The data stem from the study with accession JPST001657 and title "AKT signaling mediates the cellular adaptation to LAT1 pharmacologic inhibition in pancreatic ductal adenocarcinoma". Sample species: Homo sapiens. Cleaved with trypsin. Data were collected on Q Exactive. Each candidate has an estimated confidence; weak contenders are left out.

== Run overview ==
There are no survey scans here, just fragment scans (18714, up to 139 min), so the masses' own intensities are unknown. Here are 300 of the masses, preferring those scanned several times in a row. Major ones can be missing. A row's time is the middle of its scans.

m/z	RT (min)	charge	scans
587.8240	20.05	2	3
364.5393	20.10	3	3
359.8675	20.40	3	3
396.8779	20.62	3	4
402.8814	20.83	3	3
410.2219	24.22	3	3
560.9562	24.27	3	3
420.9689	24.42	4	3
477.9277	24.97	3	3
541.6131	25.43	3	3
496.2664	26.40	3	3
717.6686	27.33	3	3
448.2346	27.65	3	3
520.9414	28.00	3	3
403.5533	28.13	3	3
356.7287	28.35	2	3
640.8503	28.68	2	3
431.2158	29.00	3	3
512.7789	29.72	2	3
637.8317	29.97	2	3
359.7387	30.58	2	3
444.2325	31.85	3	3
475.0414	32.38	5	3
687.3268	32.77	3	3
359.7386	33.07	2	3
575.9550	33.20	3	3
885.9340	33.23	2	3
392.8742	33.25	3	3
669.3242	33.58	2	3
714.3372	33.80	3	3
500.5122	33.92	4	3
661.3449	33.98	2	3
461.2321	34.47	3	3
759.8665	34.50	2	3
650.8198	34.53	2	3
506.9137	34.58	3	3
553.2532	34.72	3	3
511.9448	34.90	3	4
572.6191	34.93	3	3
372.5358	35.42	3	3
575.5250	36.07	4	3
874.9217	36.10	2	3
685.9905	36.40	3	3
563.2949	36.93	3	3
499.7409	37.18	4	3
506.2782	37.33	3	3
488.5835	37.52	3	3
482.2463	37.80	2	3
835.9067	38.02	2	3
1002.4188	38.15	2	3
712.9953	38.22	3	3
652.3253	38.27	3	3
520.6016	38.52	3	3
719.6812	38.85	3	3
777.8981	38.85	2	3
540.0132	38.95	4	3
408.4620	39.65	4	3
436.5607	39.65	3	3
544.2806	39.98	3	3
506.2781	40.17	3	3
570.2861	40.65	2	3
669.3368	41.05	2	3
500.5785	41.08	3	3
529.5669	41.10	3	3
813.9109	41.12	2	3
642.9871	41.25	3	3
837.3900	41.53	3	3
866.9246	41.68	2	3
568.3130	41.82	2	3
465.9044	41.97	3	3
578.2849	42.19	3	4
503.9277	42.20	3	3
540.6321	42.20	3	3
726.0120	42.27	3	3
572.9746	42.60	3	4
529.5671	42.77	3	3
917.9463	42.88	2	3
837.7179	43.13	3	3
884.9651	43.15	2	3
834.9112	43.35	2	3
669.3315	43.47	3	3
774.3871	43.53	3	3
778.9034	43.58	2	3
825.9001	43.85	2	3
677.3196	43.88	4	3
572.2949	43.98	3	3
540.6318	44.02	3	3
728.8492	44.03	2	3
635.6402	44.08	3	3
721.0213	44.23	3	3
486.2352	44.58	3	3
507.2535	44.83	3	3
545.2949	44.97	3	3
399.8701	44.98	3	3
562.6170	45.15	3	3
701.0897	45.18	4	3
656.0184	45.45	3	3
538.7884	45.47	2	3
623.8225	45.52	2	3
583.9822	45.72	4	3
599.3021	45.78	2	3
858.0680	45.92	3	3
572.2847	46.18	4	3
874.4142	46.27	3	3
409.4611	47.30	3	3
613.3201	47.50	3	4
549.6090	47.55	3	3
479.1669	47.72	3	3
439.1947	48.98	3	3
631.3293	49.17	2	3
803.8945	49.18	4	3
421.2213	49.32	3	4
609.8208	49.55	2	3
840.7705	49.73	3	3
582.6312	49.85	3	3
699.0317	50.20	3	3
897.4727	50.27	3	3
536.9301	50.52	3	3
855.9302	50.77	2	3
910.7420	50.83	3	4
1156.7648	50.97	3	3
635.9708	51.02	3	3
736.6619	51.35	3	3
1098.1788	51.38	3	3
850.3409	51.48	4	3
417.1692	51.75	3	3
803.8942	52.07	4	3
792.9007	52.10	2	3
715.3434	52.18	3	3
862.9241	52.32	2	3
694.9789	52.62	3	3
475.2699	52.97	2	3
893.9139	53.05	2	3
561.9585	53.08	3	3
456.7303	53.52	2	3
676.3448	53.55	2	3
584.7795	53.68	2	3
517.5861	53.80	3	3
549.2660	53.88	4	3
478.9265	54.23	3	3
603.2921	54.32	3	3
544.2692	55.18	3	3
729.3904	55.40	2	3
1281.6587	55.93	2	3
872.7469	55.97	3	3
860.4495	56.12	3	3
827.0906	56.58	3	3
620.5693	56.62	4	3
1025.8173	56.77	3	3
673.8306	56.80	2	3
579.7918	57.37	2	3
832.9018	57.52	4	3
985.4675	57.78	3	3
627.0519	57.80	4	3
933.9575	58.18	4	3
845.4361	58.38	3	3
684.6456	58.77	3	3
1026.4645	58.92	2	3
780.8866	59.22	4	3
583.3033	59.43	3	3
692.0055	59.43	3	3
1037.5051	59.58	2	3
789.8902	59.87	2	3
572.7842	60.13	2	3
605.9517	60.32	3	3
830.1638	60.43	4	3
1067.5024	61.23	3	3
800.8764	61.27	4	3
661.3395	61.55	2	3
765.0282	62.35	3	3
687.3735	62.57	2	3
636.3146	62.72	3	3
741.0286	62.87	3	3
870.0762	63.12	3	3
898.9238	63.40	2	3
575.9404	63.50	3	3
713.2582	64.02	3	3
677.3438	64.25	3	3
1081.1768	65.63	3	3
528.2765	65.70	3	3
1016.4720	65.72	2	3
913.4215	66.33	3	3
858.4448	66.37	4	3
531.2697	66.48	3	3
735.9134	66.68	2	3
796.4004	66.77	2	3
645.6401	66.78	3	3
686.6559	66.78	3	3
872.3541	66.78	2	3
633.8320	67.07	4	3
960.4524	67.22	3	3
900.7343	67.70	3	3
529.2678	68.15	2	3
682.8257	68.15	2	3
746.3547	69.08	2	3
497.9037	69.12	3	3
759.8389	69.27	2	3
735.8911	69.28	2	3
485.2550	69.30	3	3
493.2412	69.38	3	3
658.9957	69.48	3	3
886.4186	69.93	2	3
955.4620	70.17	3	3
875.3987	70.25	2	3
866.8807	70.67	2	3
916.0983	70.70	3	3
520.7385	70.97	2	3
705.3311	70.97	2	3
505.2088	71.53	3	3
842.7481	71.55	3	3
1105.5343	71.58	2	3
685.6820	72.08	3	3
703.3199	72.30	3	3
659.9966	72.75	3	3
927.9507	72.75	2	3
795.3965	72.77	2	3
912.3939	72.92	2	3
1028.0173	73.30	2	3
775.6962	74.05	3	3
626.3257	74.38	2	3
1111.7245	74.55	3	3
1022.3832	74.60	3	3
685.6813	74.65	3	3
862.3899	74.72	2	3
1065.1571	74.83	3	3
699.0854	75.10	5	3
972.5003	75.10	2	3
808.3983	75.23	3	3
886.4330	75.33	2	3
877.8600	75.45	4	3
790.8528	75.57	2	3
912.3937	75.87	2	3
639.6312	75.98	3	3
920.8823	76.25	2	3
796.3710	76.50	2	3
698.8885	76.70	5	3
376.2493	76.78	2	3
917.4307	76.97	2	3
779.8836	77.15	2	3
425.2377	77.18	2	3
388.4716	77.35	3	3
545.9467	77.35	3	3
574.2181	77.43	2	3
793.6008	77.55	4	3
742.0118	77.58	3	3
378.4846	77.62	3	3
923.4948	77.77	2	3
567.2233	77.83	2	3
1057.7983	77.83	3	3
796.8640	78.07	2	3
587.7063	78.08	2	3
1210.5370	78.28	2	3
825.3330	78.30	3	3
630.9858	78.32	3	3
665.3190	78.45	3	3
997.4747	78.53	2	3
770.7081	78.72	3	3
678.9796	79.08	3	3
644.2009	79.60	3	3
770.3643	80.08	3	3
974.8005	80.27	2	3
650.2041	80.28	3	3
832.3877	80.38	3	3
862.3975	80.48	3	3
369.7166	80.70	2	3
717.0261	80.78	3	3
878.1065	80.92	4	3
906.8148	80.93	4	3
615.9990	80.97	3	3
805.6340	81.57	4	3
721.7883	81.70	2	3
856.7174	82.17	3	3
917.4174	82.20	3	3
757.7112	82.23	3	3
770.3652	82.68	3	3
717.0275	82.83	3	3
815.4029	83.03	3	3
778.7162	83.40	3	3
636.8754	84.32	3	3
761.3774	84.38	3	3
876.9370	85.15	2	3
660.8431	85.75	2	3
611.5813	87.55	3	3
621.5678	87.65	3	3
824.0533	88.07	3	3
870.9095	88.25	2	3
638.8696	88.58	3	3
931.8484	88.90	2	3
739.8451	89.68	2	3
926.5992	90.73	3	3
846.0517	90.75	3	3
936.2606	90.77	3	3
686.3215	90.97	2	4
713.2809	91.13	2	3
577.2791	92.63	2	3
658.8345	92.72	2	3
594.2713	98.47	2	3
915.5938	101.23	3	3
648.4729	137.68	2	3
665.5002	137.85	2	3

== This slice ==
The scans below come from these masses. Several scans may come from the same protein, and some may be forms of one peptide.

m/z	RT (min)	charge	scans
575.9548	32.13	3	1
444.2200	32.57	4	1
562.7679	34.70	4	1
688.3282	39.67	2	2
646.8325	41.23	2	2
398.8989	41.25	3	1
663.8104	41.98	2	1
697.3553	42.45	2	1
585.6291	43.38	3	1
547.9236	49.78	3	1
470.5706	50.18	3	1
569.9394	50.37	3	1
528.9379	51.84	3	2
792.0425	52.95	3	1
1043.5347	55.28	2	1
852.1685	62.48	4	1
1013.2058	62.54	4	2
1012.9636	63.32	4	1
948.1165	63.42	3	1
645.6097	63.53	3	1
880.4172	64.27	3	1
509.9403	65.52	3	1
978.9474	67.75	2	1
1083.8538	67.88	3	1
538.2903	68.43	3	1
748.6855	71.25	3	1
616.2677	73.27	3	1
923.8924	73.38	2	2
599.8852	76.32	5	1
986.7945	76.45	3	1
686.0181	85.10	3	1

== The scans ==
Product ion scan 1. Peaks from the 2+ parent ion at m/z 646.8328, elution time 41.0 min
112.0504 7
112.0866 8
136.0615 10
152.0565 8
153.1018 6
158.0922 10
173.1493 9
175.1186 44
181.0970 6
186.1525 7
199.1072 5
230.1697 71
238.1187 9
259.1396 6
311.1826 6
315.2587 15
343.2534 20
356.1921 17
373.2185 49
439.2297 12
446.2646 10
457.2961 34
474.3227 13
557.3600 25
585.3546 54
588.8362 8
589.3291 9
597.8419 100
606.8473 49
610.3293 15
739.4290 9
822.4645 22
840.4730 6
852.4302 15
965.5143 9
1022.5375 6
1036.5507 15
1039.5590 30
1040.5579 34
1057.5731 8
Ions assigned:
y_1 175.1186
y_3 373.2185
b_1 343.2534
b_2 457.2961
b_3 585.3546
b_5 739.4290
y_1-17 158.0922
y_2-17 259.1396
y_3-17 356.1921
y_6-98 610.3293
y_8-98 852.4302
b_6-98 822.4645
a_1 315.2587
a_3 557.3600
prec-98^2 597.8419
int. PT-18 181.0970
int. PT 199.1072
immonium R-17 112.0866
whole tag 230.1697
Peptide: [TMT6plex]-LNQPGT[Phospho]PTR
Conf.: firm, 99%
Source protein: Dual specificity mitogen-activated protein kinase kinase 2 (MAP2K2, P36507)

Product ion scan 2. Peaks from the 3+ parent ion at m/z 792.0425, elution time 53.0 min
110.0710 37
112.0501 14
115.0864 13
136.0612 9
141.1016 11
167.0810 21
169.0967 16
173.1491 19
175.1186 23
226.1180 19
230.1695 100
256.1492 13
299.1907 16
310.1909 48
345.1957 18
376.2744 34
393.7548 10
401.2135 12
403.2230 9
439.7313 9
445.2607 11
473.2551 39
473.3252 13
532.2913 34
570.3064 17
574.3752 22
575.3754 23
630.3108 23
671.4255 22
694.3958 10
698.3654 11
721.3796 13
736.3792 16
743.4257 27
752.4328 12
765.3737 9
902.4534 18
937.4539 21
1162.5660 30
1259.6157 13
Ions assigned:
y_1 175.1186
y_7 721.3796
y_9 937.4539
y_11 1162.5660
y_12 1259.6157
y_12^2 630.3108
b_1 345.1957
b_2 473.2551
b_3 570.3064
b_5-98 736.3792
a_2 445.2607
whole tag 230.1695
Peptide: [TMT6plex]-DQPPS[Phospho]PSPPPQSEALSSTSR
Conf.: fair, 65%
Alternatives: [TMT6plex]-DQPPSPS[Phospho]PPPQSEALSSTSR (speculative, 25%)
Source protein: Vacuolar fusion protein MON1 homolog B (MON1B, Q7L1V2)

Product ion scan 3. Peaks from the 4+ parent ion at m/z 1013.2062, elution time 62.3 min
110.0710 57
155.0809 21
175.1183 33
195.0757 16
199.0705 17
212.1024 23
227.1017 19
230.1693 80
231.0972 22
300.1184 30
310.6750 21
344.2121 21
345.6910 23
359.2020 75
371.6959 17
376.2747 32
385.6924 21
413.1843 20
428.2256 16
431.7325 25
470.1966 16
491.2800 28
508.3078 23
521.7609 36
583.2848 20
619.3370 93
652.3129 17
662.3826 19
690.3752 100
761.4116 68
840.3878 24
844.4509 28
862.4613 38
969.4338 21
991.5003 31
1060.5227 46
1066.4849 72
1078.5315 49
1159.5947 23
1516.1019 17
Ions assigned:
y_1 175.1183
y_3 359.2020
b_1 344.2121
b_2 491.2800
b_3 619.3370
b_4 690.3752
b_5 761.4116
b_6 862.4613
b_7 991.5003
b_8 1078.5315
y_4-98 428.2256
y_6-98 652.3129
y_8-98 840.3878
y_9-98 969.4338
y_10-98 1066.4849
b_6-18 844.4509
b_8-18 1060.5227
b_9-18 1159.5947
a_4 662.3826
int. PN 212.1024
int. EP 227.1017
int. TE 231.0972
int. PNSGN 470.1966
int. PNSGNI 583.2848
immonium H 110.0710
whole tag 230.1693
Peptide: [TMT6plex]-NFQAATESVPNSGNIHNGSLEQTEEPETSSHS[Phospho]PSR isolated at M+2
Conf.: fair, 80%
Alternatives: [TMT6plex]-NFQAATESVPNSGNIHNGSLEQTEEPETSS[Phospho]HSPSR isolated at M+2 (speculative, 5%)
Source protein: Protein FAM193A (FAM193A, P78312)

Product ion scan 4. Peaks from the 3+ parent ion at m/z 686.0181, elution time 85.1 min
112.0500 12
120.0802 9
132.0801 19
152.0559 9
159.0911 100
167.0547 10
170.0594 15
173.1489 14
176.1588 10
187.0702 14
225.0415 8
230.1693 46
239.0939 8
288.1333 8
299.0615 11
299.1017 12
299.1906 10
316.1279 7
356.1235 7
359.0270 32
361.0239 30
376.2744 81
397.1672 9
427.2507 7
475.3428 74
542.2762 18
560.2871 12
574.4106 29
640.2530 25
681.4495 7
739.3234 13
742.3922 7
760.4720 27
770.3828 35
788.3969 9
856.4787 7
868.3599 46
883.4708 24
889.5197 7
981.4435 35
Ions assigned:
y_1 376.2744
y_2 475.3428
y_3 574.4106
y_5 760.4720
y_6 889.5197
b_1 397.1672
b_3 640.2530
b_4 739.3234
b_5 868.3599
b_6 981.4435
b_2-98 427.2507
b_3-98 542.2762
b_5-98 770.3828
b_6-98 883.4708
int. EG 187.0702
int. WE-28 288.1333
int. WE 316.1279
immonium W 159.0911
whole tag 230.1693
Peptide: [TMT6plex]-S[Phospho]QDVELWEGEVVK[TMT6plex]
Conf.: firm, 99%
Source protein: LIM domain and actin-binding protein 1 (LIMA1, Q9UHB6)

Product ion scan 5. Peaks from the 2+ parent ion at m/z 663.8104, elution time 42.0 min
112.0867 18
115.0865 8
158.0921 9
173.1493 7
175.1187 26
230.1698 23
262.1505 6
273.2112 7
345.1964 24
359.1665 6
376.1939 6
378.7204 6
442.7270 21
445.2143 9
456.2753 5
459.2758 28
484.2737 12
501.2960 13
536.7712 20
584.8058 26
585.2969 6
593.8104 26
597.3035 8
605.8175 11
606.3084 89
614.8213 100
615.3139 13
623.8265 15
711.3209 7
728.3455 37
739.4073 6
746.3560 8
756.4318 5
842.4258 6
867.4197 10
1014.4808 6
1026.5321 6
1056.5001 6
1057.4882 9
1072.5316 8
Ions assigned:
y_1 175.1187
y_2 262.1505
y_3 376.1939
b_1 345.1964
b_2 501.2960
y_1-17 158.0921
y_3-17 359.1665
y_4-98 445.2143
y_6-98 728.3455
y_7-98^2 442.7270
b_2-17 484.2737
prec-98^2 614.8213
immonium R-17 112.0867
whole tag 230.1698
Peptide: [TMT6plex]-DRPWS[Phospho]NSR
Conf.: firm, 99%
Source protein: CDC42 small effector protein 1 (CDC42SE1, Q9NRR8)

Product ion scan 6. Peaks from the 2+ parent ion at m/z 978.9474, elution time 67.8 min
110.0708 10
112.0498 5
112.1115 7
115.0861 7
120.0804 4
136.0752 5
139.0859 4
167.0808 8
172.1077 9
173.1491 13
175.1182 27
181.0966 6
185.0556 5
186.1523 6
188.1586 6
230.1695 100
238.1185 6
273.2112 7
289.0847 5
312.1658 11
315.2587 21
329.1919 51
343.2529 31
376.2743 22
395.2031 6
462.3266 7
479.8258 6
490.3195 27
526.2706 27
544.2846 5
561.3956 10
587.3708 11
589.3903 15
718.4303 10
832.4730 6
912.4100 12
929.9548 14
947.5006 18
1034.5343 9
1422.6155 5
Ions assigned:
y_1 175.1182
y_3 329.1919
b_1 343.2529
b_2 490.3195
b_3 589.3903
b_4 718.4303
b_5 832.4730
b_6 947.5006
b_7 1034.5343
y_3-17 312.1658
y_6-98 526.2706
y_10-98 912.4100
a_1 315.2587
a_2 462.3266
a_3 561.3956
prec-98^2 929.9548
immonium F 120.0804
whole tag 230.1695
Peptide: [TMT6plex]-LFVENDSPSDGGT[Phospho]PGR
Conf.: fair, 75%
Alternatives: [TMT6plex]-LFVENDSPS[Phospho]DGGTPGR (speculative, 20%)
Source protein: Retinoblastoma-like protein 2 (RBL2, Q08999)

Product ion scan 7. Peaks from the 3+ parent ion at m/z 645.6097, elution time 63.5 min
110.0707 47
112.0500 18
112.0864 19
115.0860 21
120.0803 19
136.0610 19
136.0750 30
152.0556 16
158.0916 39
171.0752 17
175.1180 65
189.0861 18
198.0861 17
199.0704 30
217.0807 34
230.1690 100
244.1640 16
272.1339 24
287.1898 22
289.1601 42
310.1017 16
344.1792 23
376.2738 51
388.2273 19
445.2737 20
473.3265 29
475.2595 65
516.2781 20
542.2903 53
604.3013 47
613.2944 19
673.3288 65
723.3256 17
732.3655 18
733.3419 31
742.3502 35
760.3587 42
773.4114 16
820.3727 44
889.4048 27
Ions assigned:
y_1 175.1180
y_3 289.1601
y_4 388.2273
y_5 475.2595
y_6 604.3013
y_7 733.3419
y_8 820.3727
b_1 287.1898
y_1-17 158.0916
y_3-17 272.1339
b_3-98 542.2903
b_4-98 673.3288
b_5-98 760.3587
b_6-98 889.4048
a_2 445.2737
int. SE-28 189.0861
int. SE-18 199.0704
int. SE 217.0807
immonium R-17 112.0864
whole tag 230.1690
Peptide: [TMT6plex]-GWS[Phospho]MSEQSEESVGGR
Conf.: good, 95%
Alternatives: [TMT6plex]-GWSMS[Phospho]EQSEESVGGR (speculative, 5%)
Source protein: LIM domain and actin-binding protein 1 (LIMA1, Q9UHB6)

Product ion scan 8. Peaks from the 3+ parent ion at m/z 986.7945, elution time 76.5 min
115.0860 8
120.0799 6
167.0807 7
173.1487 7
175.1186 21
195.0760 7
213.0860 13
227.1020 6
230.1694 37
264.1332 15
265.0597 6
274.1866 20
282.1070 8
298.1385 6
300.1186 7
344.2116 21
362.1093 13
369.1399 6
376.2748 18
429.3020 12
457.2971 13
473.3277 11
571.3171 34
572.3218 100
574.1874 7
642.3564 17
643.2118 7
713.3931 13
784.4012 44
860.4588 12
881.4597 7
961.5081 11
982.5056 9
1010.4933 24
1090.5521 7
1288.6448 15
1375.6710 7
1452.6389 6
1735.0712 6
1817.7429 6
Ions assigned:
y_1 175.1186
y_2 274.1866
y_5 571.3171
y_6 642.3564
y_7 713.3931
y_8 860.4588
y_9 961.5081
y_10 1090.5521
y_12 1288.6448
y_13 1375.6710
b_1 344.2116
b_2 457.2971
b_3 572.3218
b_5 784.4012
b_6 881.4597
b_7 1010.4933
a_2 429.3020
a_7 982.5056
int. DP 213.0860
int. PE 227.1020
int. PS[Phospho] 265.0597
int. PDS-18 282.1070
int. PAE 298.1385
int. PDS 300.1186
int. PPS[Phospho] 362.1093
int. PPS[Phospho]PD 574.1874
immonium F 120.0799
whole tag 230.1694
Peptide: [TMT6plex]-NLDPDPEPPS[Phospho]PDSPTETFAAPAEVR
Conf.: fair, 80%
Alternatives: [TMT6plex]-NLDPDPEPPSPDS[Phospho]PTETFAAPAEVR (speculative, 20%)
Source protein: Spindlin interactor and repressor of chromatin-binding protein (SPINDOC, Q9BUA3)

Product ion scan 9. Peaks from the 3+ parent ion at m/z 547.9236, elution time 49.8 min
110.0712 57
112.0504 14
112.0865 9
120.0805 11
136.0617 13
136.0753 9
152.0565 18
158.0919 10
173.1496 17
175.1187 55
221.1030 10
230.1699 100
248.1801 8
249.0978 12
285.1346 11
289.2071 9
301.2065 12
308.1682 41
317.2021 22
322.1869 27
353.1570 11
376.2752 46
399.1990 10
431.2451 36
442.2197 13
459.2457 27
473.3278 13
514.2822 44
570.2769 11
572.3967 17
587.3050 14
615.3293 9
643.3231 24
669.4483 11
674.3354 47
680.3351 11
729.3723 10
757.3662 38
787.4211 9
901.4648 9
Ions assigned:
y_1 175.1187
y_2 322.1869
y_3 459.2457
y_4 587.3050
y_5 674.3354
y_6 787.4211
y_7 901.4648
b_1 317.2021
b_2 431.2451
y_1-17 158.0919
y_3-17 442.2197
y_4-17 570.2769
b_3-98 514.2822
b_4-98 643.3231
b_5-98 757.3662
a_1 289.2071
int. HF 285.1346
int. SQH 353.1570
immonium H 110.0712
immonium R-17 112.0865
immonium F 120.0805
whole tag 230.1699
Peptide: [TMT6plex]-SNT[Phospho]ENLSQHFR
Conf.: firm, 99%
Source protein: LIM domain and actin-binding protein 1 (LIMA1, Q9UHB6)

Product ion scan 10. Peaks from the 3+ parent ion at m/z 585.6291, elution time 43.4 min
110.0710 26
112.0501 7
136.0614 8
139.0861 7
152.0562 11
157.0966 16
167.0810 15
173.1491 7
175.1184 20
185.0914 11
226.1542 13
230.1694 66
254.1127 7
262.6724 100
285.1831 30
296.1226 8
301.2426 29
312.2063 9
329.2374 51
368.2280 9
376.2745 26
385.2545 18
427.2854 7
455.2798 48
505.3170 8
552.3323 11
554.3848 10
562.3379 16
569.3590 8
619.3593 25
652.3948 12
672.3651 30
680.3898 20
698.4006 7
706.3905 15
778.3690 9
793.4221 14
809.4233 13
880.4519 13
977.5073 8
Ions assigned:
y_1 376.2745
y_2 505.3170
y_3 562.3379
y_4 619.3593
y_5 706.3905
y_6 793.4221
y_7 880.4519
y_8 977.5073
b_1 329.2374
b_5 778.3690
b_3-98 455.2798
b_4-98 552.3323
b_5-98 680.3898
a_1 301.2426
whole tag 230.1694
Peptide: [TMT6plex]-VGS[Phospho]PQPSSSGGEK[TMT6plex]
Conf.: firm, 99%
Source protein: ATP-dependent DNA helicase Q4 (RECQL4, O94761)

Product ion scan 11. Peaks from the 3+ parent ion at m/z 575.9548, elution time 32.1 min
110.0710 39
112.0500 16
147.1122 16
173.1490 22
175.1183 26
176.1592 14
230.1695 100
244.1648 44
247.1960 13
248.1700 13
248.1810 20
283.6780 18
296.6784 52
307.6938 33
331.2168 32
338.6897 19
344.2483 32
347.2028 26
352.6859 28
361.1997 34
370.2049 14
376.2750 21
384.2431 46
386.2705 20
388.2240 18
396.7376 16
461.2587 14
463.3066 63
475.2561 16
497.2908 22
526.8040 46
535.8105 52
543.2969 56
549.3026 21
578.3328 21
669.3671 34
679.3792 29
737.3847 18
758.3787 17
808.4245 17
Ions assigned:
y_1 376.2750
y_2 463.3066
y_3 578.3328
y_4 679.3792
y_5 808.4245
b_1 386.2705
b_3-98^2 296.6784
b_4-98^2 361.1997
b_6-98^2 475.2561
prec-98^3 543.2969
immonium H 110.0710
whole tag 230.1695
Peptide: [TMT6plex]-RHS[Phospho]EVETDSK[TMT6plex]
Conf.: good, 95%
Source protein: Cell growth-regulating nucleolar protein (LYAR, Q9NX58)

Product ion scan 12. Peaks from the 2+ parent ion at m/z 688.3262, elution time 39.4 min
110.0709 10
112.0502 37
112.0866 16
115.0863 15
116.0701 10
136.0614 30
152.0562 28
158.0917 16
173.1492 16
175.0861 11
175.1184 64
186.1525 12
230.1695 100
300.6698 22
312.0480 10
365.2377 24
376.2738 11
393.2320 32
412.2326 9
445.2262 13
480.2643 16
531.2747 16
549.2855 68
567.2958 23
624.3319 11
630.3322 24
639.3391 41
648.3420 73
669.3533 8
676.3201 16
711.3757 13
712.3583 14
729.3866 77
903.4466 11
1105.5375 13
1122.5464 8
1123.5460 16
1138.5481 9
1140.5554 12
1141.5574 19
Ions assigned:
y_1 175.1184
y_7 729.3866
b_1 393.2320
b_2 480.2643
y_1-17 158.0917
y_7-18 711.3757
y_7-17 712.3583
b_3-98 549.2855
a_1 365.2377
prec-98^2 639.3391
immonium R-17 112.0866
whole tag 230.1695
Peptide: [TMT6plex]-YSS[Phospho]PPASTTR
Conf.: fair, 75%
Alternatives: [TMT6plex]-YSSPPAS[Phospho]TTR (speculative, 5%); [TMT6plex]-YSSPPASTT[Phospho]R (speculative, 5%)
Source protein: Retinoblastoma-like protein 2 (RBL2, Q08999)

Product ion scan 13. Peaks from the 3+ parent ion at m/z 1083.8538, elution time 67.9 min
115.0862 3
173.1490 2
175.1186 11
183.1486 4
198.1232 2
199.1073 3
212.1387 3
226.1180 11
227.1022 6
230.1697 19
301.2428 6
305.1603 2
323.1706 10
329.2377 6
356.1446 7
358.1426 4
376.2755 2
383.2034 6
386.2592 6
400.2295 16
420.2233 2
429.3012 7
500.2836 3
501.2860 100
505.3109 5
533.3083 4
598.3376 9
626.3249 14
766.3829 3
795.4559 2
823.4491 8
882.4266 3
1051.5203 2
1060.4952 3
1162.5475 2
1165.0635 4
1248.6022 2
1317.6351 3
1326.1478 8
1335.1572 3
Ions assigned:
y_1 175.1186
y_3 400.2295
y_5 626.3249
b_1 329.2377
b_2 386.2592
b_3 501.2860
b_4 598.3376
b_6 823.4491
y_3-17 383.2034
y_7-98 766.3829
y_9-98 1051.5203
y_16-98^2 882.4266
y_21-98^2 1165.0635
y_24-98^2 1326.1478
a_1 301.2428
a_6 795.4559
int. PQ-28 198.1232
int. PE-28 199.1073
int. PQ 226.1180
int. PE 227.1022
int. PPQ 323.1706
int. PEE 356.1446
int. EPM 358.1426
int. PPQP 420.2233
int. PPQPL 533.3083
whole tag 230.1697
Peptide: [TMT6plex]-VGDPPQPLPEEPMEVQGAERAS[Phospho]PEPQR
Conf.: good, 90%
Source protein: Large proline-rich protein BAG6 (BAG6, P46379)

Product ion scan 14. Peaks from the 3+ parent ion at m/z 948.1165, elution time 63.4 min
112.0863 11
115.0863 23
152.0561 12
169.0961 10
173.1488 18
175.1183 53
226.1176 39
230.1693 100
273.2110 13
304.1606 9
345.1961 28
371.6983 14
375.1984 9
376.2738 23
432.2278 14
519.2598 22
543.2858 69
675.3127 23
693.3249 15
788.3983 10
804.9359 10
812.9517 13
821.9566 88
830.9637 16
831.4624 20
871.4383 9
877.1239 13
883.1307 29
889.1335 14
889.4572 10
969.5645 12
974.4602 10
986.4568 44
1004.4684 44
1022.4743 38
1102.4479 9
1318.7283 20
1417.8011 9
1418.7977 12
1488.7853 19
Ions assigned:
y_1 175.1183
y_2 304.1606
y_3 375.1984
y_5 543.2858
b_1 345.1961
b_2 432.2278
b_3 519.2598
b_5 693.3249
b_8 1102.4479
y_7-98 969.5645
y_10-98 1318.7283
y_11-98 1417.8011
y_13-98^2 821.9566
b_5-18 675.3127
b_6-18 788.3983
b_8-98 1004.4684
int. PA 169.0961
int. PQ 226.1176
immonium R-17 112.0863
whole tag 230.1693
y_11-98 iso1 1418.7977
Peptide: [TMT6plex]-DSSSSLT[Phospho]DPQVSYVK[TMT6plex]S[Phospho]PAAER
Conf.: fair, 70%
Alternatives: [TMT6plex]-DSSS[Phospho]SLTDPQVSYVK[TMT6plex]S[Phospho]PAAER (speculative, 15%); [TMT6plex]-DSSSS[Phospho]LTDPQVSYVK[TMT6plex]S[Phospho]PAAER (speculative, 10%)
Source protein: FERM, ARHGEF and pleckstrin domain-containing protein 2 (FARP2, O94887)

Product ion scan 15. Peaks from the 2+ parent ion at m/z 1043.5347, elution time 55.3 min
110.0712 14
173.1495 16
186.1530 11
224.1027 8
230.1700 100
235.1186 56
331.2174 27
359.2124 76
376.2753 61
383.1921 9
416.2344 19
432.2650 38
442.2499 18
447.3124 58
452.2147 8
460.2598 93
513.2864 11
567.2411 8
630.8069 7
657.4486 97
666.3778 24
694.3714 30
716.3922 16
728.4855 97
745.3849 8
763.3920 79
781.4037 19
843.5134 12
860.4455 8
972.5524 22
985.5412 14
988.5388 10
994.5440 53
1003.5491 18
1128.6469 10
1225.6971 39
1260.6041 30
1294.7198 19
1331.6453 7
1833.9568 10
Ions assigned:
y_1 376.2753
y_2 447.3124
y_4 657.4486
y_5 728.4855
y_6 843.5134
y_7 972.5524
y_9 1128.6469
y_10 1225.6971
b_1 359.2124
b_2 460.2598
b_4 694.3714
y_11-98 1294.7198
y_12-98^2 716.3922
b_2-18 442.2499
b_5-98 763.3920
b_6-98 860.4455
b_10-98 1260.6041
b_10-98^2 630.8069
b_11-98 1331.6453
a_1 331.2174
a_2 432.2650
a_4 666.3778
prec-98^2 994.5440
int. PH 235.1186
int. PGVE 383.1921
immonium H 110.0712
whole tag 230.1700
Peptide: [TMT6plex]-ETPHS[Phospho]PGVEDAPIAK[TMT6plex]
Conf.: firm, 99%
Source protein: LIM domain and actin-binding protein 1 (LIMA1, Q9UHB6)

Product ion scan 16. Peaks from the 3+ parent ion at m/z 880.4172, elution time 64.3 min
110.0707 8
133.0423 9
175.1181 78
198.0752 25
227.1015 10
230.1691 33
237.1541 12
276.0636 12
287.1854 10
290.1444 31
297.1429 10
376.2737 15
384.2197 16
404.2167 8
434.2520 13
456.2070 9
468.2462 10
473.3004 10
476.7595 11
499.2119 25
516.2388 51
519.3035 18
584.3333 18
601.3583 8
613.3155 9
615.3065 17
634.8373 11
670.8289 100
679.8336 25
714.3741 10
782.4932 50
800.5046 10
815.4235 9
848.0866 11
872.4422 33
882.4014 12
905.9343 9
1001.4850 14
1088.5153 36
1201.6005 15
Ions assigned:
y_1 175.1181
y_2 290.1444
y_4 516.2388
y_5 615.3065
y_6 714.3741
y_7 815.4235
y_8 872.4422
y_9 1001.4850
y_10 1088.5153
y_11 1201.6005
b_2 473.3004
b_2^2 237.1541
b_3 601.3583
y_4-17 499.2119
b_3-17 584.3333
b_5-98^2 384.2197
b_8-98^2 476.7595
b_10-98^2 613.3155
b_11-98^2 670.8289
int. PE 227.1015
int. C[Carbamidomethyl]D 276.0636
immonium C(cam) 133.0423
whole tag 230.1691
Peptide: [TMT6plex]-SRQPS[Phospho]GAGLC[Carbamidomethyl]DISEGTVVPEDR
Conf.: firm, 99%
Source protein: Syntaxin-binding protein 5 (STXBP5, Q5T5C0)

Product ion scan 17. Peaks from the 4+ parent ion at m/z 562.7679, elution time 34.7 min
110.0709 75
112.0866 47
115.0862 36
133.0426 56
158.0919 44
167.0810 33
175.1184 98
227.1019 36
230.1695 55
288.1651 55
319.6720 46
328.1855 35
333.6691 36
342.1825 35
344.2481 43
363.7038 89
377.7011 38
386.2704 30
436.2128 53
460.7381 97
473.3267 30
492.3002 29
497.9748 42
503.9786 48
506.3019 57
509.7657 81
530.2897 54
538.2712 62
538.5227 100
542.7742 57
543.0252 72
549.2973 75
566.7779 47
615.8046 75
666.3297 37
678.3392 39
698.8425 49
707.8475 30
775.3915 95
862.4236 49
Ions assigned:
y_1 175.1184
y_4 436.2128
y_5 549.2973
y_6 678.3392
y_7 775.3915
y_8 862.4236
y_9^2 509.7657
y_11^2 615.8046
b_1 386.2704
b_3^2 342.1825
b_4^2 377.7011
y_1-17 158.0919
y_13-98^2 698.8425
b_2-17 506.3019
b_3-17 666.3297
b_3-17^2 333.6691
b_6-98^2 460.7381
b_8-98^2 566.7779
prec-98^4 538.2712
int. PE 227.1019
immonium H 110.0709
immonium R-17 112.0866
immonium C(cam) 133.0426
whole tag 230.1695
prec-98^4 iso1 538.5227
Peptide: [TMT6plex]-RHC[Carbamidomethyl]APS[Phospho]PDRSPELSSSR
Conf.: firm, 99%
Source protein: RNA-binding protein 15 (RBM15, Q96T37)

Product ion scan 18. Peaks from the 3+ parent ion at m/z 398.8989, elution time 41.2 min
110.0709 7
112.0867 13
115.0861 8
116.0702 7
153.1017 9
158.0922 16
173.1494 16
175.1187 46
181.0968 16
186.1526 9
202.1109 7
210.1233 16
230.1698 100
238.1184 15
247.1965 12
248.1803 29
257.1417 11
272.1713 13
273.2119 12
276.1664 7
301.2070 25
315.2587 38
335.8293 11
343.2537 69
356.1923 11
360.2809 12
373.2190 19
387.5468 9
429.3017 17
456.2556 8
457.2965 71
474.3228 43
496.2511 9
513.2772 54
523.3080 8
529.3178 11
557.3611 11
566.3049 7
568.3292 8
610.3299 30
Relative to scan 1, this peptide measures about 97.98 Da lighter. Recurring here: that scan's b_1, b_2, y_1 and y_3.
Ions assigned:
y_1 175.1187
y_2 276.1664
y_3 373.2190
y_4 456.2556
y_5 513.2772
y_5^2 257.1417
y_6 610.3299
b_1 343.2537
b_2 457.2965
y_1-17 158.0922
y_3-17 356.1923
y_5-17 496.2511
b_3-17 568.3292
a_1 315.2587
a_2 429.3017
a_3 557.3611
int. T[Dehydrated]P-28 153.1017
int. T[Dehydrated]P 181.0968
int. PGT[Dehydrated] 238.1184
immonium R-17 112.0867
whole tag 230.1698
Peptide: [TMT6plex]-LNQPGT[Dehydrated]PTR
Conf.: good, 90%
Source protein: Dual specificity mitogen-activated protein kinase kinase 2 (MAP2K2, P36507)

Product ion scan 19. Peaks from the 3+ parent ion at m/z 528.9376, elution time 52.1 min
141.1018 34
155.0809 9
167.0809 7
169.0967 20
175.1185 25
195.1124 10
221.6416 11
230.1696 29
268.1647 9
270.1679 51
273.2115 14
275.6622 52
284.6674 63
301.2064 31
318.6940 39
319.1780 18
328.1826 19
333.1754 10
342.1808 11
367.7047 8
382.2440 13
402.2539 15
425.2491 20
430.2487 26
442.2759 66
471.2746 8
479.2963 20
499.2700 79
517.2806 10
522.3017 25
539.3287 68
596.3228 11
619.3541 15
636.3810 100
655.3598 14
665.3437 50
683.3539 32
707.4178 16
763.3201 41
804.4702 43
Ions assigned:
y_1 175.1185
y_4 442.2759
y_4^2 221.6416
y_5 539.3287
y_5^2 270.1679
y_6 636.3810
y_6^2 318.6940
y_7 707.4178
y_8 804.4702
b_1 301.2064
b_2 430.2487
y_4-17 425.2491
y_5-17 522.3017
y_6-17 619.3541
b_3-98 499.2700
b_4-98 596.3228
b_5-98 683.3539
b_5-18 763.3201
a_1 273.2115
a_2 402.2539
int. PA-28 141.1018
int. PG 155.0809
int. PA 169.0967
int. PP 195.1124
int. PGL 268.1647
whole tag 230.1696
Peptide: [TMT6plex]-AES[Phospho]PSPAPPPGLR
Conf.: fair, 80%
Alternatives: [TMT6plex]-AESPS[Phospho]PAPPPGLR (speculative, 15%)
Source protein: Spindlin interactor and repressor of chromatin-binding protein (SPINDOC, Q9BUA3)

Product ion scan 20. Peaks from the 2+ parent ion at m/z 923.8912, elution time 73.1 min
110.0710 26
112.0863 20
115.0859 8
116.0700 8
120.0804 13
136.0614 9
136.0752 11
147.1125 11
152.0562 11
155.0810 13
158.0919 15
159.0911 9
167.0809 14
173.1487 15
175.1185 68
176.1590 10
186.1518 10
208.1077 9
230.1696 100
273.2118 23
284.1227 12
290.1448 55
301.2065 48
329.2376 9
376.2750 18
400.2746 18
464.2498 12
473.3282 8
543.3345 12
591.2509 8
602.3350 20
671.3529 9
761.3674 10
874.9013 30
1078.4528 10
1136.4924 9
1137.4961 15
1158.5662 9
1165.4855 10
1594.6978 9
Ions assigned:
y_1 175.1185
y_2 290.1448
y_4 591.2509
y_9 1078.4528
b_1 301.2065
b_2 400.2746
b_4 602.3350
y_1-17 158.0919
b_5-98 671.3529
b_10-98 1158.5662
a_1 273.2118
prec-98^2 874.9013
int. GP 155.0810
int. PGE 284.1227
immonium R-17 112.0863
immonium F 120.0804
immonium W 159.0911
whole tag 230.1696
Peptide: [TMT6plex]-AVSDS[Phospho]FGPGEWDDR
Conf.: fair, 65%
Alternatives: [TMT6plex]-AVS[Phospho]DSFGPGEWDDR (speculative, 20%)
Source protein: Protein lifeguard 3 (TMBIM1, Q969X1)

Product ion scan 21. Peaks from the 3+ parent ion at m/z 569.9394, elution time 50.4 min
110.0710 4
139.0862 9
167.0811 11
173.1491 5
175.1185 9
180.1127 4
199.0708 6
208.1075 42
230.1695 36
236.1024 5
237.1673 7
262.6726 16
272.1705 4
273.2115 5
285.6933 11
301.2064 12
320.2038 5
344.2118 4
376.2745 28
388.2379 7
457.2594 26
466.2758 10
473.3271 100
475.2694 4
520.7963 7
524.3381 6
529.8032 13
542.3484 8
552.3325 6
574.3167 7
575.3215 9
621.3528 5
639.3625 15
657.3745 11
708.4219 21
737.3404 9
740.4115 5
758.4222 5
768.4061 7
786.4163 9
Ions assigned:
y_1 376.2745
y_2 473.3271
y_2^2 237.1673
y_3^2 285.6933
b_1 301.2064
b_2 388.2379
y_4-98^2 320.2038
b_3-98 457.2594
b_5-98 657.3745
b_5-18 737.3404
b_6-98 786.4163
a_1 273.2115
whole tag 230.1695
Peptide: [TMT6plex]-ASS[Phospho]LSESS[Phospho]PPK[TMT6plex]
Conf.: tentative, 45%
Alternatives: [TMT6plex]-ASSLS[Phospho]ESS[Phospho]PPK[TMT6plex] (speculative, 35%); [TMT6plex]-ASSLSES[Phospho]S[Phospho]PPK[TMT6plex] (speculative, 10%)
Source protein: LIM domain and actin-binding protein 1 (LIMA1, Q9UHB6)

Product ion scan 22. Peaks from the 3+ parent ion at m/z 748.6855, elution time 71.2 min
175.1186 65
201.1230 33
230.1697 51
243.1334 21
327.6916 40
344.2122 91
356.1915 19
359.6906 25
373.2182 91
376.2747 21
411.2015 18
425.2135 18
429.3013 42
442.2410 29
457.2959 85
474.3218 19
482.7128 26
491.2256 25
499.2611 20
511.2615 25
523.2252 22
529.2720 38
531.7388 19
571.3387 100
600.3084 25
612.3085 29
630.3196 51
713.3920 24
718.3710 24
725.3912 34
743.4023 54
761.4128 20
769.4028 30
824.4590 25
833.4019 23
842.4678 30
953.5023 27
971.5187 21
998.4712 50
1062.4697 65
Ions assigned:
y_1 175.1186
y_3 373.2182
b_1 344.2122
b_2 457.2959
b_3 571.3387
b_4 718.3710
b_5 833.4019
b_7 1062.4697
y_3-17 356.1915
y_4-98 442.2410
y_5-98 529.2720
y_6-98 630.3196
y_7-98 743.4023
y_8-98 842.4678
y_9-98 971.5187
b_5-64 769.4028
b_7-64 998.4712
a_2 429.3013
int. LE 243.1334
whole tag 230.1697
Peptide: [TMT6plex]-NINM[Oxidation]DNDLEVLTSS[Phospho]PTR
Conf.: good, 95%
Source protein: Ubiquitin carboxyl-terminal hydrolase 16 (USP16, Q9Y5T5)

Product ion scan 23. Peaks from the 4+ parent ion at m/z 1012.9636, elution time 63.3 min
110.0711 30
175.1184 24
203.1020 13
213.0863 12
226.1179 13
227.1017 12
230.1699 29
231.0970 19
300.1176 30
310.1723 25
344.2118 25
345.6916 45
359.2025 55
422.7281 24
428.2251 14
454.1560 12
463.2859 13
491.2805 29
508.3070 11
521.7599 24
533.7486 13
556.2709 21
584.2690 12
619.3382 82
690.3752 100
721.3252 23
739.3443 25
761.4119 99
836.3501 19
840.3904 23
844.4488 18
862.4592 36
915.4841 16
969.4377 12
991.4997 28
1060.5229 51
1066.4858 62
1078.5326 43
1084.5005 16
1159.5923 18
Ions assigned:
y_1 175.1184
y_3 359.2025
b_1 344.2118
b_2 491.2805
b_3 619.3382
b_4 690.3752
b_5 761.4119
b_6 862.4592
b_7 991.4997
b_8 1078.5326
y_4-98 428.2251
y_7-98 739.3443
y_8-98 840.3904
y_9-98 969.4377
y_10-98 1066.4858
y_10-98^2 533.7486
b_6-18 844.4488
b_8-18 1060.5229
b_9-18 1159.5923
a_2 463.2859
int. TE-28 203.1020
int. TE-18 213.0863
int. EP 227.1017
int. TE 231.0970
immonium H 110.0711
whole tag 230.1699
Peptide: [TMT6plex]-NFQAATESVPNSGNIHNGSLEQTEEPETSSHS[Phospho]PSR isolated at M+1
Conf.: good, 85%
Source protein: Protein FAM193A (FAM193A, P78312)

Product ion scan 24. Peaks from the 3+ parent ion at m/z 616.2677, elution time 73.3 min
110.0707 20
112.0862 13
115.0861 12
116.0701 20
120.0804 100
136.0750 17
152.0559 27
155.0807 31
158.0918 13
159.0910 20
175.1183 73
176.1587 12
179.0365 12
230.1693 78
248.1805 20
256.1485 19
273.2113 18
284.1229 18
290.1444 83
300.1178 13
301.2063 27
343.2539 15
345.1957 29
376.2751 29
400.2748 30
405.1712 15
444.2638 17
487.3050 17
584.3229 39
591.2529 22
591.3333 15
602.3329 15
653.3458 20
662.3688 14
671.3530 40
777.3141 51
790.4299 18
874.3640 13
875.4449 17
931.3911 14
Ions assigned:
y_1 175.1183
y_2 290.1444
y_3 405.1712
y_4 591.2529
y_6 777.3141
y_7 874.3640
y_8 931.3911
b_1 301.2063
b_2 400.2748
b_3 487.3050
b_4 602.3329
y_1-17 158.0918
b_4-18 584.3229
b_5-98 671.3530
b_7-98 875.4449
a_1 273.2113
int. GP 155.0807
int. PGE 284.1229
immonium R-17 112.0862
immonium F 120.0804
immonium W 159.0910
whole tag 230.1693
Peptide: [TMT6plex]-AVSDS[Phospho]FGPGEWDDR
Conf.: firm, 98%
Source protein: Protein lifeguard 3 (TMBIM1, Q969X1)

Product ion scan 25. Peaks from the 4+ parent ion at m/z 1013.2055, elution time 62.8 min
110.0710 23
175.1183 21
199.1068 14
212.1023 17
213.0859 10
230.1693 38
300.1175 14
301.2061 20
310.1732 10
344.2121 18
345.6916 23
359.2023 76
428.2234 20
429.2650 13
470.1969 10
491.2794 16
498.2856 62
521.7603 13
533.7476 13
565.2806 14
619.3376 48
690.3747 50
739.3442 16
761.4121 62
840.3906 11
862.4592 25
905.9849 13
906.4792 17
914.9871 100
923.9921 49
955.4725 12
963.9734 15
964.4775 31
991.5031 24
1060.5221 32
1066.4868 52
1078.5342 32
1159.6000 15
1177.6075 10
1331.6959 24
Ions assigned:
y_1 175.1183
y_3 359.2023
b_1 344.2121
b_2 491.2794
b_3 619.3376
b_4 690.3747
b_5 761.4121
b_6 862.4592
b_7 991.5031
b_8 1078.5342
b_9 1177.6075
y_4-98 428.2234
y_5-98 565.2806
y_7-98 739.3442
y_8-98 840.3906
y_10-98 1066.4868
y_10-98^2 533.7476
b_8-18 1060.5221
b_9-18 1159.6000
int. PN 212.1023
int. PNSGN 470.1969
immonium H 110.0710
whole tag 230.1693
Peptide: [TMT6plex]-NFQAATESVPNSGNIHN[Deamidated]GSLEQTEEPETSSHS[Phospho]PSR isolated at M+1
Conf.: tentative, 45%
Alternatives: [TMT6plex]-NFQAATESVPNSGNIHNGSLEQTEEPETSSHS[Phospho]PSR isolated at M+2 (speculative, 20%); [TMT6plex]-NFQAATESVPNSGN[Deamidated]IHNGSLEQTEEPETSSHS[Phospho]PSR isolated at M+1 (speculative, 10%); [TMT6plex]-NFQAATESVPN[Deamidated]SGNIHNGSLEQTEEPETSSHS[Phospho]PSR isolated at M+1 (speculative, 10%)
Source protein: Protein FAM193A (FAM193A, P78312)

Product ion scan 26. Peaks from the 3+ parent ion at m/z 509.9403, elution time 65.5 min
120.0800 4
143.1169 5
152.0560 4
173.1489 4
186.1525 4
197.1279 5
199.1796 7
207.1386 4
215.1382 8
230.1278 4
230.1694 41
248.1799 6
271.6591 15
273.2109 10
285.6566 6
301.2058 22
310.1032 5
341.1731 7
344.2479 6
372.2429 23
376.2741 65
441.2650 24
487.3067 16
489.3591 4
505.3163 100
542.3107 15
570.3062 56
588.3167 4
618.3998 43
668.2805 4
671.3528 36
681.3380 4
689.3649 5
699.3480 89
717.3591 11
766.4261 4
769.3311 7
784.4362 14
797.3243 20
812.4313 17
Ions assigned:
y_1 376.2741
y_2 505.3163
y_3 618.3998
b_1 301.2058
b_2 372.2429
b_4 668.2805
b_5 797.3243
y_2-18 487.3067
b_3-98 441.2650
b_4-98 570.3062
b_5-98 699.3480
b_6-98 812.4313
a_1 273.2109
a_2 344.2479
a_5 769.3311
whole tag 230.1694
Peptide: [TMT6plex]-AAS[Phospho]EELLEK[TMT6plex]
Conf.: firm, 99%
Source protein: FYVE, RhoGEF and PH domain-containing protein 6 (FGD6, Q6ZV73)

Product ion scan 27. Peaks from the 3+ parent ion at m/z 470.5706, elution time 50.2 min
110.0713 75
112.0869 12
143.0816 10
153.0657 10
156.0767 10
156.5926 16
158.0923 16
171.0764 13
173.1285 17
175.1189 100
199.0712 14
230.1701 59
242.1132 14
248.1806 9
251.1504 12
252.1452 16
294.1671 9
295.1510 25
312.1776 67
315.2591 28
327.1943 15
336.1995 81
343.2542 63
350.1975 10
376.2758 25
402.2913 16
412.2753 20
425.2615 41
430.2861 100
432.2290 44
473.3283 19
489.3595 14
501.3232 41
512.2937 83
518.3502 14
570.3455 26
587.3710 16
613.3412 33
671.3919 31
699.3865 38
Ions assigned:
y_1 175.1189
y_2 312.1776
y_2^2 156.5926
y_3 425.2615
y_4 512.2937
y_5 613.3412
b_1 343.2542
b_2 430.2861
b_3 501.3232
y_1-17 158.0923
y_2-18 294.1671
y_2-17 295.1510
b_2-18 412.2753
b_4-98 570.3455
b_5-98 699.3865
a_1 315.2591
a_2 402.2913
a_3 473.3283
int. LH 251.1504
immonium H 110.0713
immonium R-17 112.0869
whole tag 230.1701
Peptide: [TMT6plex]-LSAS[Phospho]ETSLHR
Conf.: firm, 98%
Source protein: Early endosome antigen 1 (EEA1, Q15075)

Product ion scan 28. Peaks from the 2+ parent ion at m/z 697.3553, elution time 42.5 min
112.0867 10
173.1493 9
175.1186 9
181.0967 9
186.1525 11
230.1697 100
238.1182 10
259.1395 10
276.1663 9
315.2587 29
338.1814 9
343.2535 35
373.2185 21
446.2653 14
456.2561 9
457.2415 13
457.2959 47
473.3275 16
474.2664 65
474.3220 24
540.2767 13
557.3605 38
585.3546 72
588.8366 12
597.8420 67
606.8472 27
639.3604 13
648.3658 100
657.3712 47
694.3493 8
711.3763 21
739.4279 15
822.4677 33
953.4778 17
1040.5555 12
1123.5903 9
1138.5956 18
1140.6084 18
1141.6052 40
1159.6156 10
Against scan 1, the neutral mass is about 101.05 Da heavier. Shared peaks include that scan's b_1, b_2, b_3 and b_5. Moved by the same mass: that scan's y_1 to 276.1663 (y_2 here), y_3 to 474.2664 (y_4 here).
Ions assigned:
y_2 276.1663
y_4 474.2664
b_1 343.2535
b_2 457.2959
b_3 585.3546
b_5 739.4279
y_2-17 259.1395
y_4-18 456.2561
y_4-17 457.2415
y_7-98 711.3763
y_9-98 953.4778
b_6-98 822.4677
b_9-98^2 588.8366
a_1 315.2587
a_3 557.3605
prec-98^2 648.3658
immonium R-17 112.0867
whole tag 230.1697
Peptide: [TMT6plex]-LNQPGT[Phospho]PTRT
Conf.: firm, 99%
Source protein: Dual specificity mitogen-activated protein kinase kinase 2 (MAP2K2, P36507)

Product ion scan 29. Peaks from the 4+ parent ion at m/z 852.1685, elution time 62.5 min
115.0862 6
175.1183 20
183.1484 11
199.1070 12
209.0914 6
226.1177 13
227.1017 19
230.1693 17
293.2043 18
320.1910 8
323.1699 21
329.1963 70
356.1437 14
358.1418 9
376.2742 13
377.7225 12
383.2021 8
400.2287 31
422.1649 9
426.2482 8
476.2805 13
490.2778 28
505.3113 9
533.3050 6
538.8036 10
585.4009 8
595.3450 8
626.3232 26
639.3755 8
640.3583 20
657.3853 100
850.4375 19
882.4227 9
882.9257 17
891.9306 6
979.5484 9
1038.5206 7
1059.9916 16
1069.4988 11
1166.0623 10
Against scan 13, the neutral mass is about 156.11 Da heavier. The peaks in common include that scan's y_1, y_3 and y_5. Moved by the same mass: scan 13's b_3 to 657.3853 (b_4 here), b_6 to 979.5484 (b_7 here).
Ions assigned:
y_1 175.1183
y_3 400.2287
y_5 626.3232
b_4 657.3853
b_4^2 329.1963
b_5^2 377.7225
b_6^2 426.2482
b_7 979.5484
b_7^2 490.2778
b_8^2 538.8036
b_9^2 595.3450
y_3-17 383.2021
y_16-98^2 882.4227
y_19-98^2 1059.9916
b_4-18 639.3755
b_4-17 640.3583
b_4-18^2 320.1910
int. PE-28 199.1070
int. PE-18 209.0914
int. PQ 226.1177
int. PE 227.1017
int. PPQ 323.1699
int. PEE 356.1437
int. EPM 358.1418
int. PPQPL 533.3050
whole tag 230.1693
y_16-98^2 iso1 882.9257
Peptide: [TMT6plex]-RVGDPPQPLPEEPMEVQGAERAS[Phospho]PEPQR
Conf.: good, 90%
Source protein: Large proline-rich protein BAG6 (BAG6, P46379)

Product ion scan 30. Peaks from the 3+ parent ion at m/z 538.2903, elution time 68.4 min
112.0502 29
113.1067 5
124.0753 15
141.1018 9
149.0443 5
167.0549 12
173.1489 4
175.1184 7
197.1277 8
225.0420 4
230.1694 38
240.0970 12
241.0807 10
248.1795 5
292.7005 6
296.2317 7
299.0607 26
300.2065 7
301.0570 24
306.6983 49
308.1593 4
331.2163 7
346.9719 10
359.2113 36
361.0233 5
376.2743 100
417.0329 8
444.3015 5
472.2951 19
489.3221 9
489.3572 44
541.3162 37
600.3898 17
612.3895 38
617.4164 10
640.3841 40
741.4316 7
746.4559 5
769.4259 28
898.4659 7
Ions assigned:
y_1 376.2743
y_2 489.3572
y_3 617.4164
y_4 746.4559
b_1 359.2113
b_2 472.2951
y_3-17 600.3898
b_3-98 541.3162
b_4-98 640.3841
b_5-98 769.4259
b_6-98 898.4659
a_1 331.2163
a_2 444.3015
whole tag 230.1694
Peptide: [TMT6plex]-ELS[Phospho]VEEQIK[TMT6plex]
Conf.: firm, 99%
Source protein: LIM domain and actin-binding protein 1 (LIMA1, Q9UHB6)

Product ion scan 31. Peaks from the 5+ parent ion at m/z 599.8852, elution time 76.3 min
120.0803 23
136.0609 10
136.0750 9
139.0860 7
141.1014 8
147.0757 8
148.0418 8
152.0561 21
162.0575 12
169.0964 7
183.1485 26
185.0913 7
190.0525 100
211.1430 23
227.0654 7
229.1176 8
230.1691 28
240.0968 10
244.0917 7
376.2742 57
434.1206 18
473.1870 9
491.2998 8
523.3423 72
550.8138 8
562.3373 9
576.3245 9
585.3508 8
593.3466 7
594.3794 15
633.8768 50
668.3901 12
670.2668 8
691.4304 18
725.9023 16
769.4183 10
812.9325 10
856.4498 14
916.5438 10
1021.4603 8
Ions assigned:
y_1 376.2742
y_2 523.3423
y_3 594.3794
y_4 691.4304
y_6 916.5438
y_8^2 585.3508
y_9^2 633.8768
b_1 190.0525
b_3 434.1206
y_10-98^2 668.3901
y_11-98^2 725.9023
y_12-98^2 769.4183
y_13-98^2 812.9325
y_14-98^2 856.4498
a_1 162.0575
int. PA-28 141.1014
int. PA 169.0964
int. PL-28 183.1485
int. SP 185.0913
int. PL 211.1430
int. DL 229.1176
int. DQ 244.0917
int. EDLD 473.1870
int. PPRPQ 576.3245
immonium F 120.0803
whole tag 230.1691
Peptide: [Acetyl]-M[Oxidation]EDLDQSPLVSSSDS[Phospho]PPRPQPAFK[TMT6plex]
Conf.: firm, 99%
Source protein: Reticulon-4 (RTN4, Q9NQC3)

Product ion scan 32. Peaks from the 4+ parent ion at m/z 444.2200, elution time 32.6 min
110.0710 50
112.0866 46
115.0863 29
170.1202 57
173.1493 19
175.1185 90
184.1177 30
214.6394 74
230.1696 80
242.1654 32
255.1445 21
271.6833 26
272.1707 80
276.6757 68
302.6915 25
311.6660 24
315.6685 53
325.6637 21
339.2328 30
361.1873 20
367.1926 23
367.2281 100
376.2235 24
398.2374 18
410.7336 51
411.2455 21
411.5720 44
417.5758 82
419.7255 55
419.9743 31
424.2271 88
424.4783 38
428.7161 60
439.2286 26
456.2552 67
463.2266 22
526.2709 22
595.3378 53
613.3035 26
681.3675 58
Ions assigned:
y_1 175.1185
y_2 272.1707
y_3^2 214.6394
y_5^2 315.6685
y_7^2 428.7161
b_1 367.2281
b_1^2 184.1177
b_3 595.3378
b_4^2 376.2235
y_2-17 255.1445
y_3-17 411.2455
y_4-17 526.2709
y_5-17 613.3035
y_8-98^2 463.2266
b_5-98^2 410.7336
a_1 339.2328
prec-98^4 419.7255
immonium H 110.0710
immonium R-17 112.0866
whole tag 230.1696
prec-98^4 iso1 419.9743
Peptide: [TMT6plex]-HLDRS[Phospho]PESDRPR
Conf.: firm, 99%
Source protein: RNA-binding protein 15 (RBM15, Q96T37)

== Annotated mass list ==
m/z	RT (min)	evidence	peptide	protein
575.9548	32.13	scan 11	[TMT6plex]-RHS[Phospho]EVETDSK[TMT6plex]	LYAR
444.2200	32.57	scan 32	[TMT6plex]-HLDRS[Phospho]PESDRPR	RBM15
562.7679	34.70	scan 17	[TMT6plex]-RHC[Carbamidomethyl]APS[Phospho]PDRSPELSSSR	RBM15
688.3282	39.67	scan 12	[TMT6plex]-YSS[Phospho]PPASTTR (site uncertain)	RBL2
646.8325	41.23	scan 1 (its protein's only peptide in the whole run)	[TMT6plex]-LNQPGT[Phospho]PTR	MAP2K2 (rests on one peptide)
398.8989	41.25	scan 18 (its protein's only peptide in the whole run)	[TMT6plex]-LNQPGT[Dehydrated]PTR	MAP2K2 (rests on one peptide)
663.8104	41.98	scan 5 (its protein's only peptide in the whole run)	[TMT6plex]-DRPWS[Phospho]NSR	CDC42SE1 (rests on one peptide)
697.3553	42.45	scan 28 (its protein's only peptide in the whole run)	[TMT6plex]-LNQPGT[Phospho]PTRT	MAP2K2 (rests on one peptide)
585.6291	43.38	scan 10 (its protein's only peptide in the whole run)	[TMT6plex]-VGS[Phospho]PQPSSSGGEK[TMT6plex]	RECQL4 (rests on one peptide)
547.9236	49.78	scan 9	[TMT6plex]-SNT[Phospho]ENLSQHFR	LIMA1
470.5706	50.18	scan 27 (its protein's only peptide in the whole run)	[TMT6plex]-LSAS[Phospho]ETSLHR	EEA1 (rests on one peptide)
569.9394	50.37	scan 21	[TMT6plex]-ASS[Phospho]LSESS[Phospho]PPK[TMT6plex] (site uncertain)	LIMA1
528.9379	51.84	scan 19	[TMT6plex]-AES[Phospho]PSPAPPPGLR (site uncertain)	SPINDOC
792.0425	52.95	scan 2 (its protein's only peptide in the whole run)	[TMT6plex]-DQPPS[Phospho]PSPPPQSEALSSTSR (site uncertain)	MON1B (rests on one peptide)
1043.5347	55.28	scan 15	[TMT6plex]-ETPHS[Phospho]PGVEDAPIAK[TMT6plex]	LIMA1
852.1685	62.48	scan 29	[TMT6plex]-RVGDPPQPLPEEPMEVQGAERAS[Phospho]PEPQR	BAG6
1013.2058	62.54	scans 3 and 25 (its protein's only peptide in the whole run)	[TMT6plex]-NFQAATESVPNSGNIHNGSLEQTEEPETSSHS[Phospho]PSR isolated at M+2 (site uncertain)	FAM193A (rests on one peptide)
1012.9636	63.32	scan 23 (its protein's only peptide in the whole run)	[TMT6plex]-NFQAATESVPNSGNIHNGSLEQTEEPETSSHS[Phospho]PSR isolated at M+1	FAM193A (rests on one peptide)
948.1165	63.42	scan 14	[TMT6plex]-DSSSSLT[Phospho]DPQVSYVK[TMT6plex]S[Phospho]PAAER (site uncertain)	FARP2
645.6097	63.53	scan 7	[TMT6plex]-GWS[Phospho]MSEQSEESVGGR (site uncertain)	LIMA1
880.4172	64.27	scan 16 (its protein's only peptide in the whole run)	[TMT6plex]-SRQPS[Phospho]GAGLC[Carbamidomethyl]DISEGTVVPEDR	STXBP5 (rests on one peptide)
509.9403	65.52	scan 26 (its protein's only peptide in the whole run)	[TMT6plex]-AAS[Phospho]EELLEK[TMT6plex]	FGD6 (rests on one peptide)
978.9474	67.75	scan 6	[TMT6plex]-LFVENDSPSDGGT[Phospho]PGR (site uncertain)	RBL2
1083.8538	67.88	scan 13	[TMT6plex]-VGDPPQPLPEEPMEVQGAERAS[Phospho]PEPQR	BAG6
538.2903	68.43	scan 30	[TMT6plex]-ELS[Phospho]VEEQIK[TMT6plex]	LIMA1
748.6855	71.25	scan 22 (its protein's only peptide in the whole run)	[TMT6plex]-NINM[Oxidation]DNDLEVLTSS[Phospho]PTR	USP16 (rests on one peptide)
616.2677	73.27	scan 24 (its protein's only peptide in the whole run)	[TMT6plex]-AVSDS[Phospho]FGPGEWDDR	TMBIM1 (rests on one peptide)
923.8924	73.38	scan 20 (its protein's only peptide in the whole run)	[TMT6plex]-AVSDS[Phospho]FGPGEWDDR (site uncertain)	TMBIM1 (rests on one peptide)
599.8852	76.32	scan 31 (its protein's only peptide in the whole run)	[Acetyl]-M[Oxidation]EDLDQSPLVSSSDS[Phospho]PPRPQPAFK[TMT6plex]	RTN4 (rests on one peptide)
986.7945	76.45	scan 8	[TMT6plex]-NLDPDPEPPS[Phospho]PDSPTETFAAPAEVR (site uncertain)	SPINDOC
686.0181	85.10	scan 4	[TMT6plex]-S[Phospho]QDVELWEGEVVK[TMT6plex]	LIMA1

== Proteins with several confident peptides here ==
- Scans 1, 18 and 28: 2 peptides of Dual specificity mitogen-activated protein kinase kinase 2 (MAP2K2, P36507). These scans cover residues 389-398 of its 400 residues.
- Scans 4, 7, 9, 15, 21 and 30: 6 peptides of LIM domain and actin-binding protein 1 (LIMA1, Q9UHB6). These scans cover residues 55-65, 367-377, 486-500, 615-629 and 726-747 of its 759 residues.
- Scans 6 and 12: 2 peptides of Retinoblastoma-like protein 2 (RBL2, Q08999). These scans cover residues 670-679 and 682-697 of its 1139 residues.
- Scans 8 and 19: 2 peptides of Spindlin interactor and repressor of chromatin-binding protein (SPINDOC, Q9BUA3). These scans cover residues 239-263 and 306-318 of its 381 residues.
- Scans 13 and 29: 2 peptides of Large proline-rich protein BAG6 (BAG6, P46379). These scans cover residues 942-969 of its 1132 residues.
- Scans 17 and 32: 2 peptides of RNA-binding protein 15 (RBM15, Q96T37). These scans cover residues 652-663 and 665-681 of its 977 residues.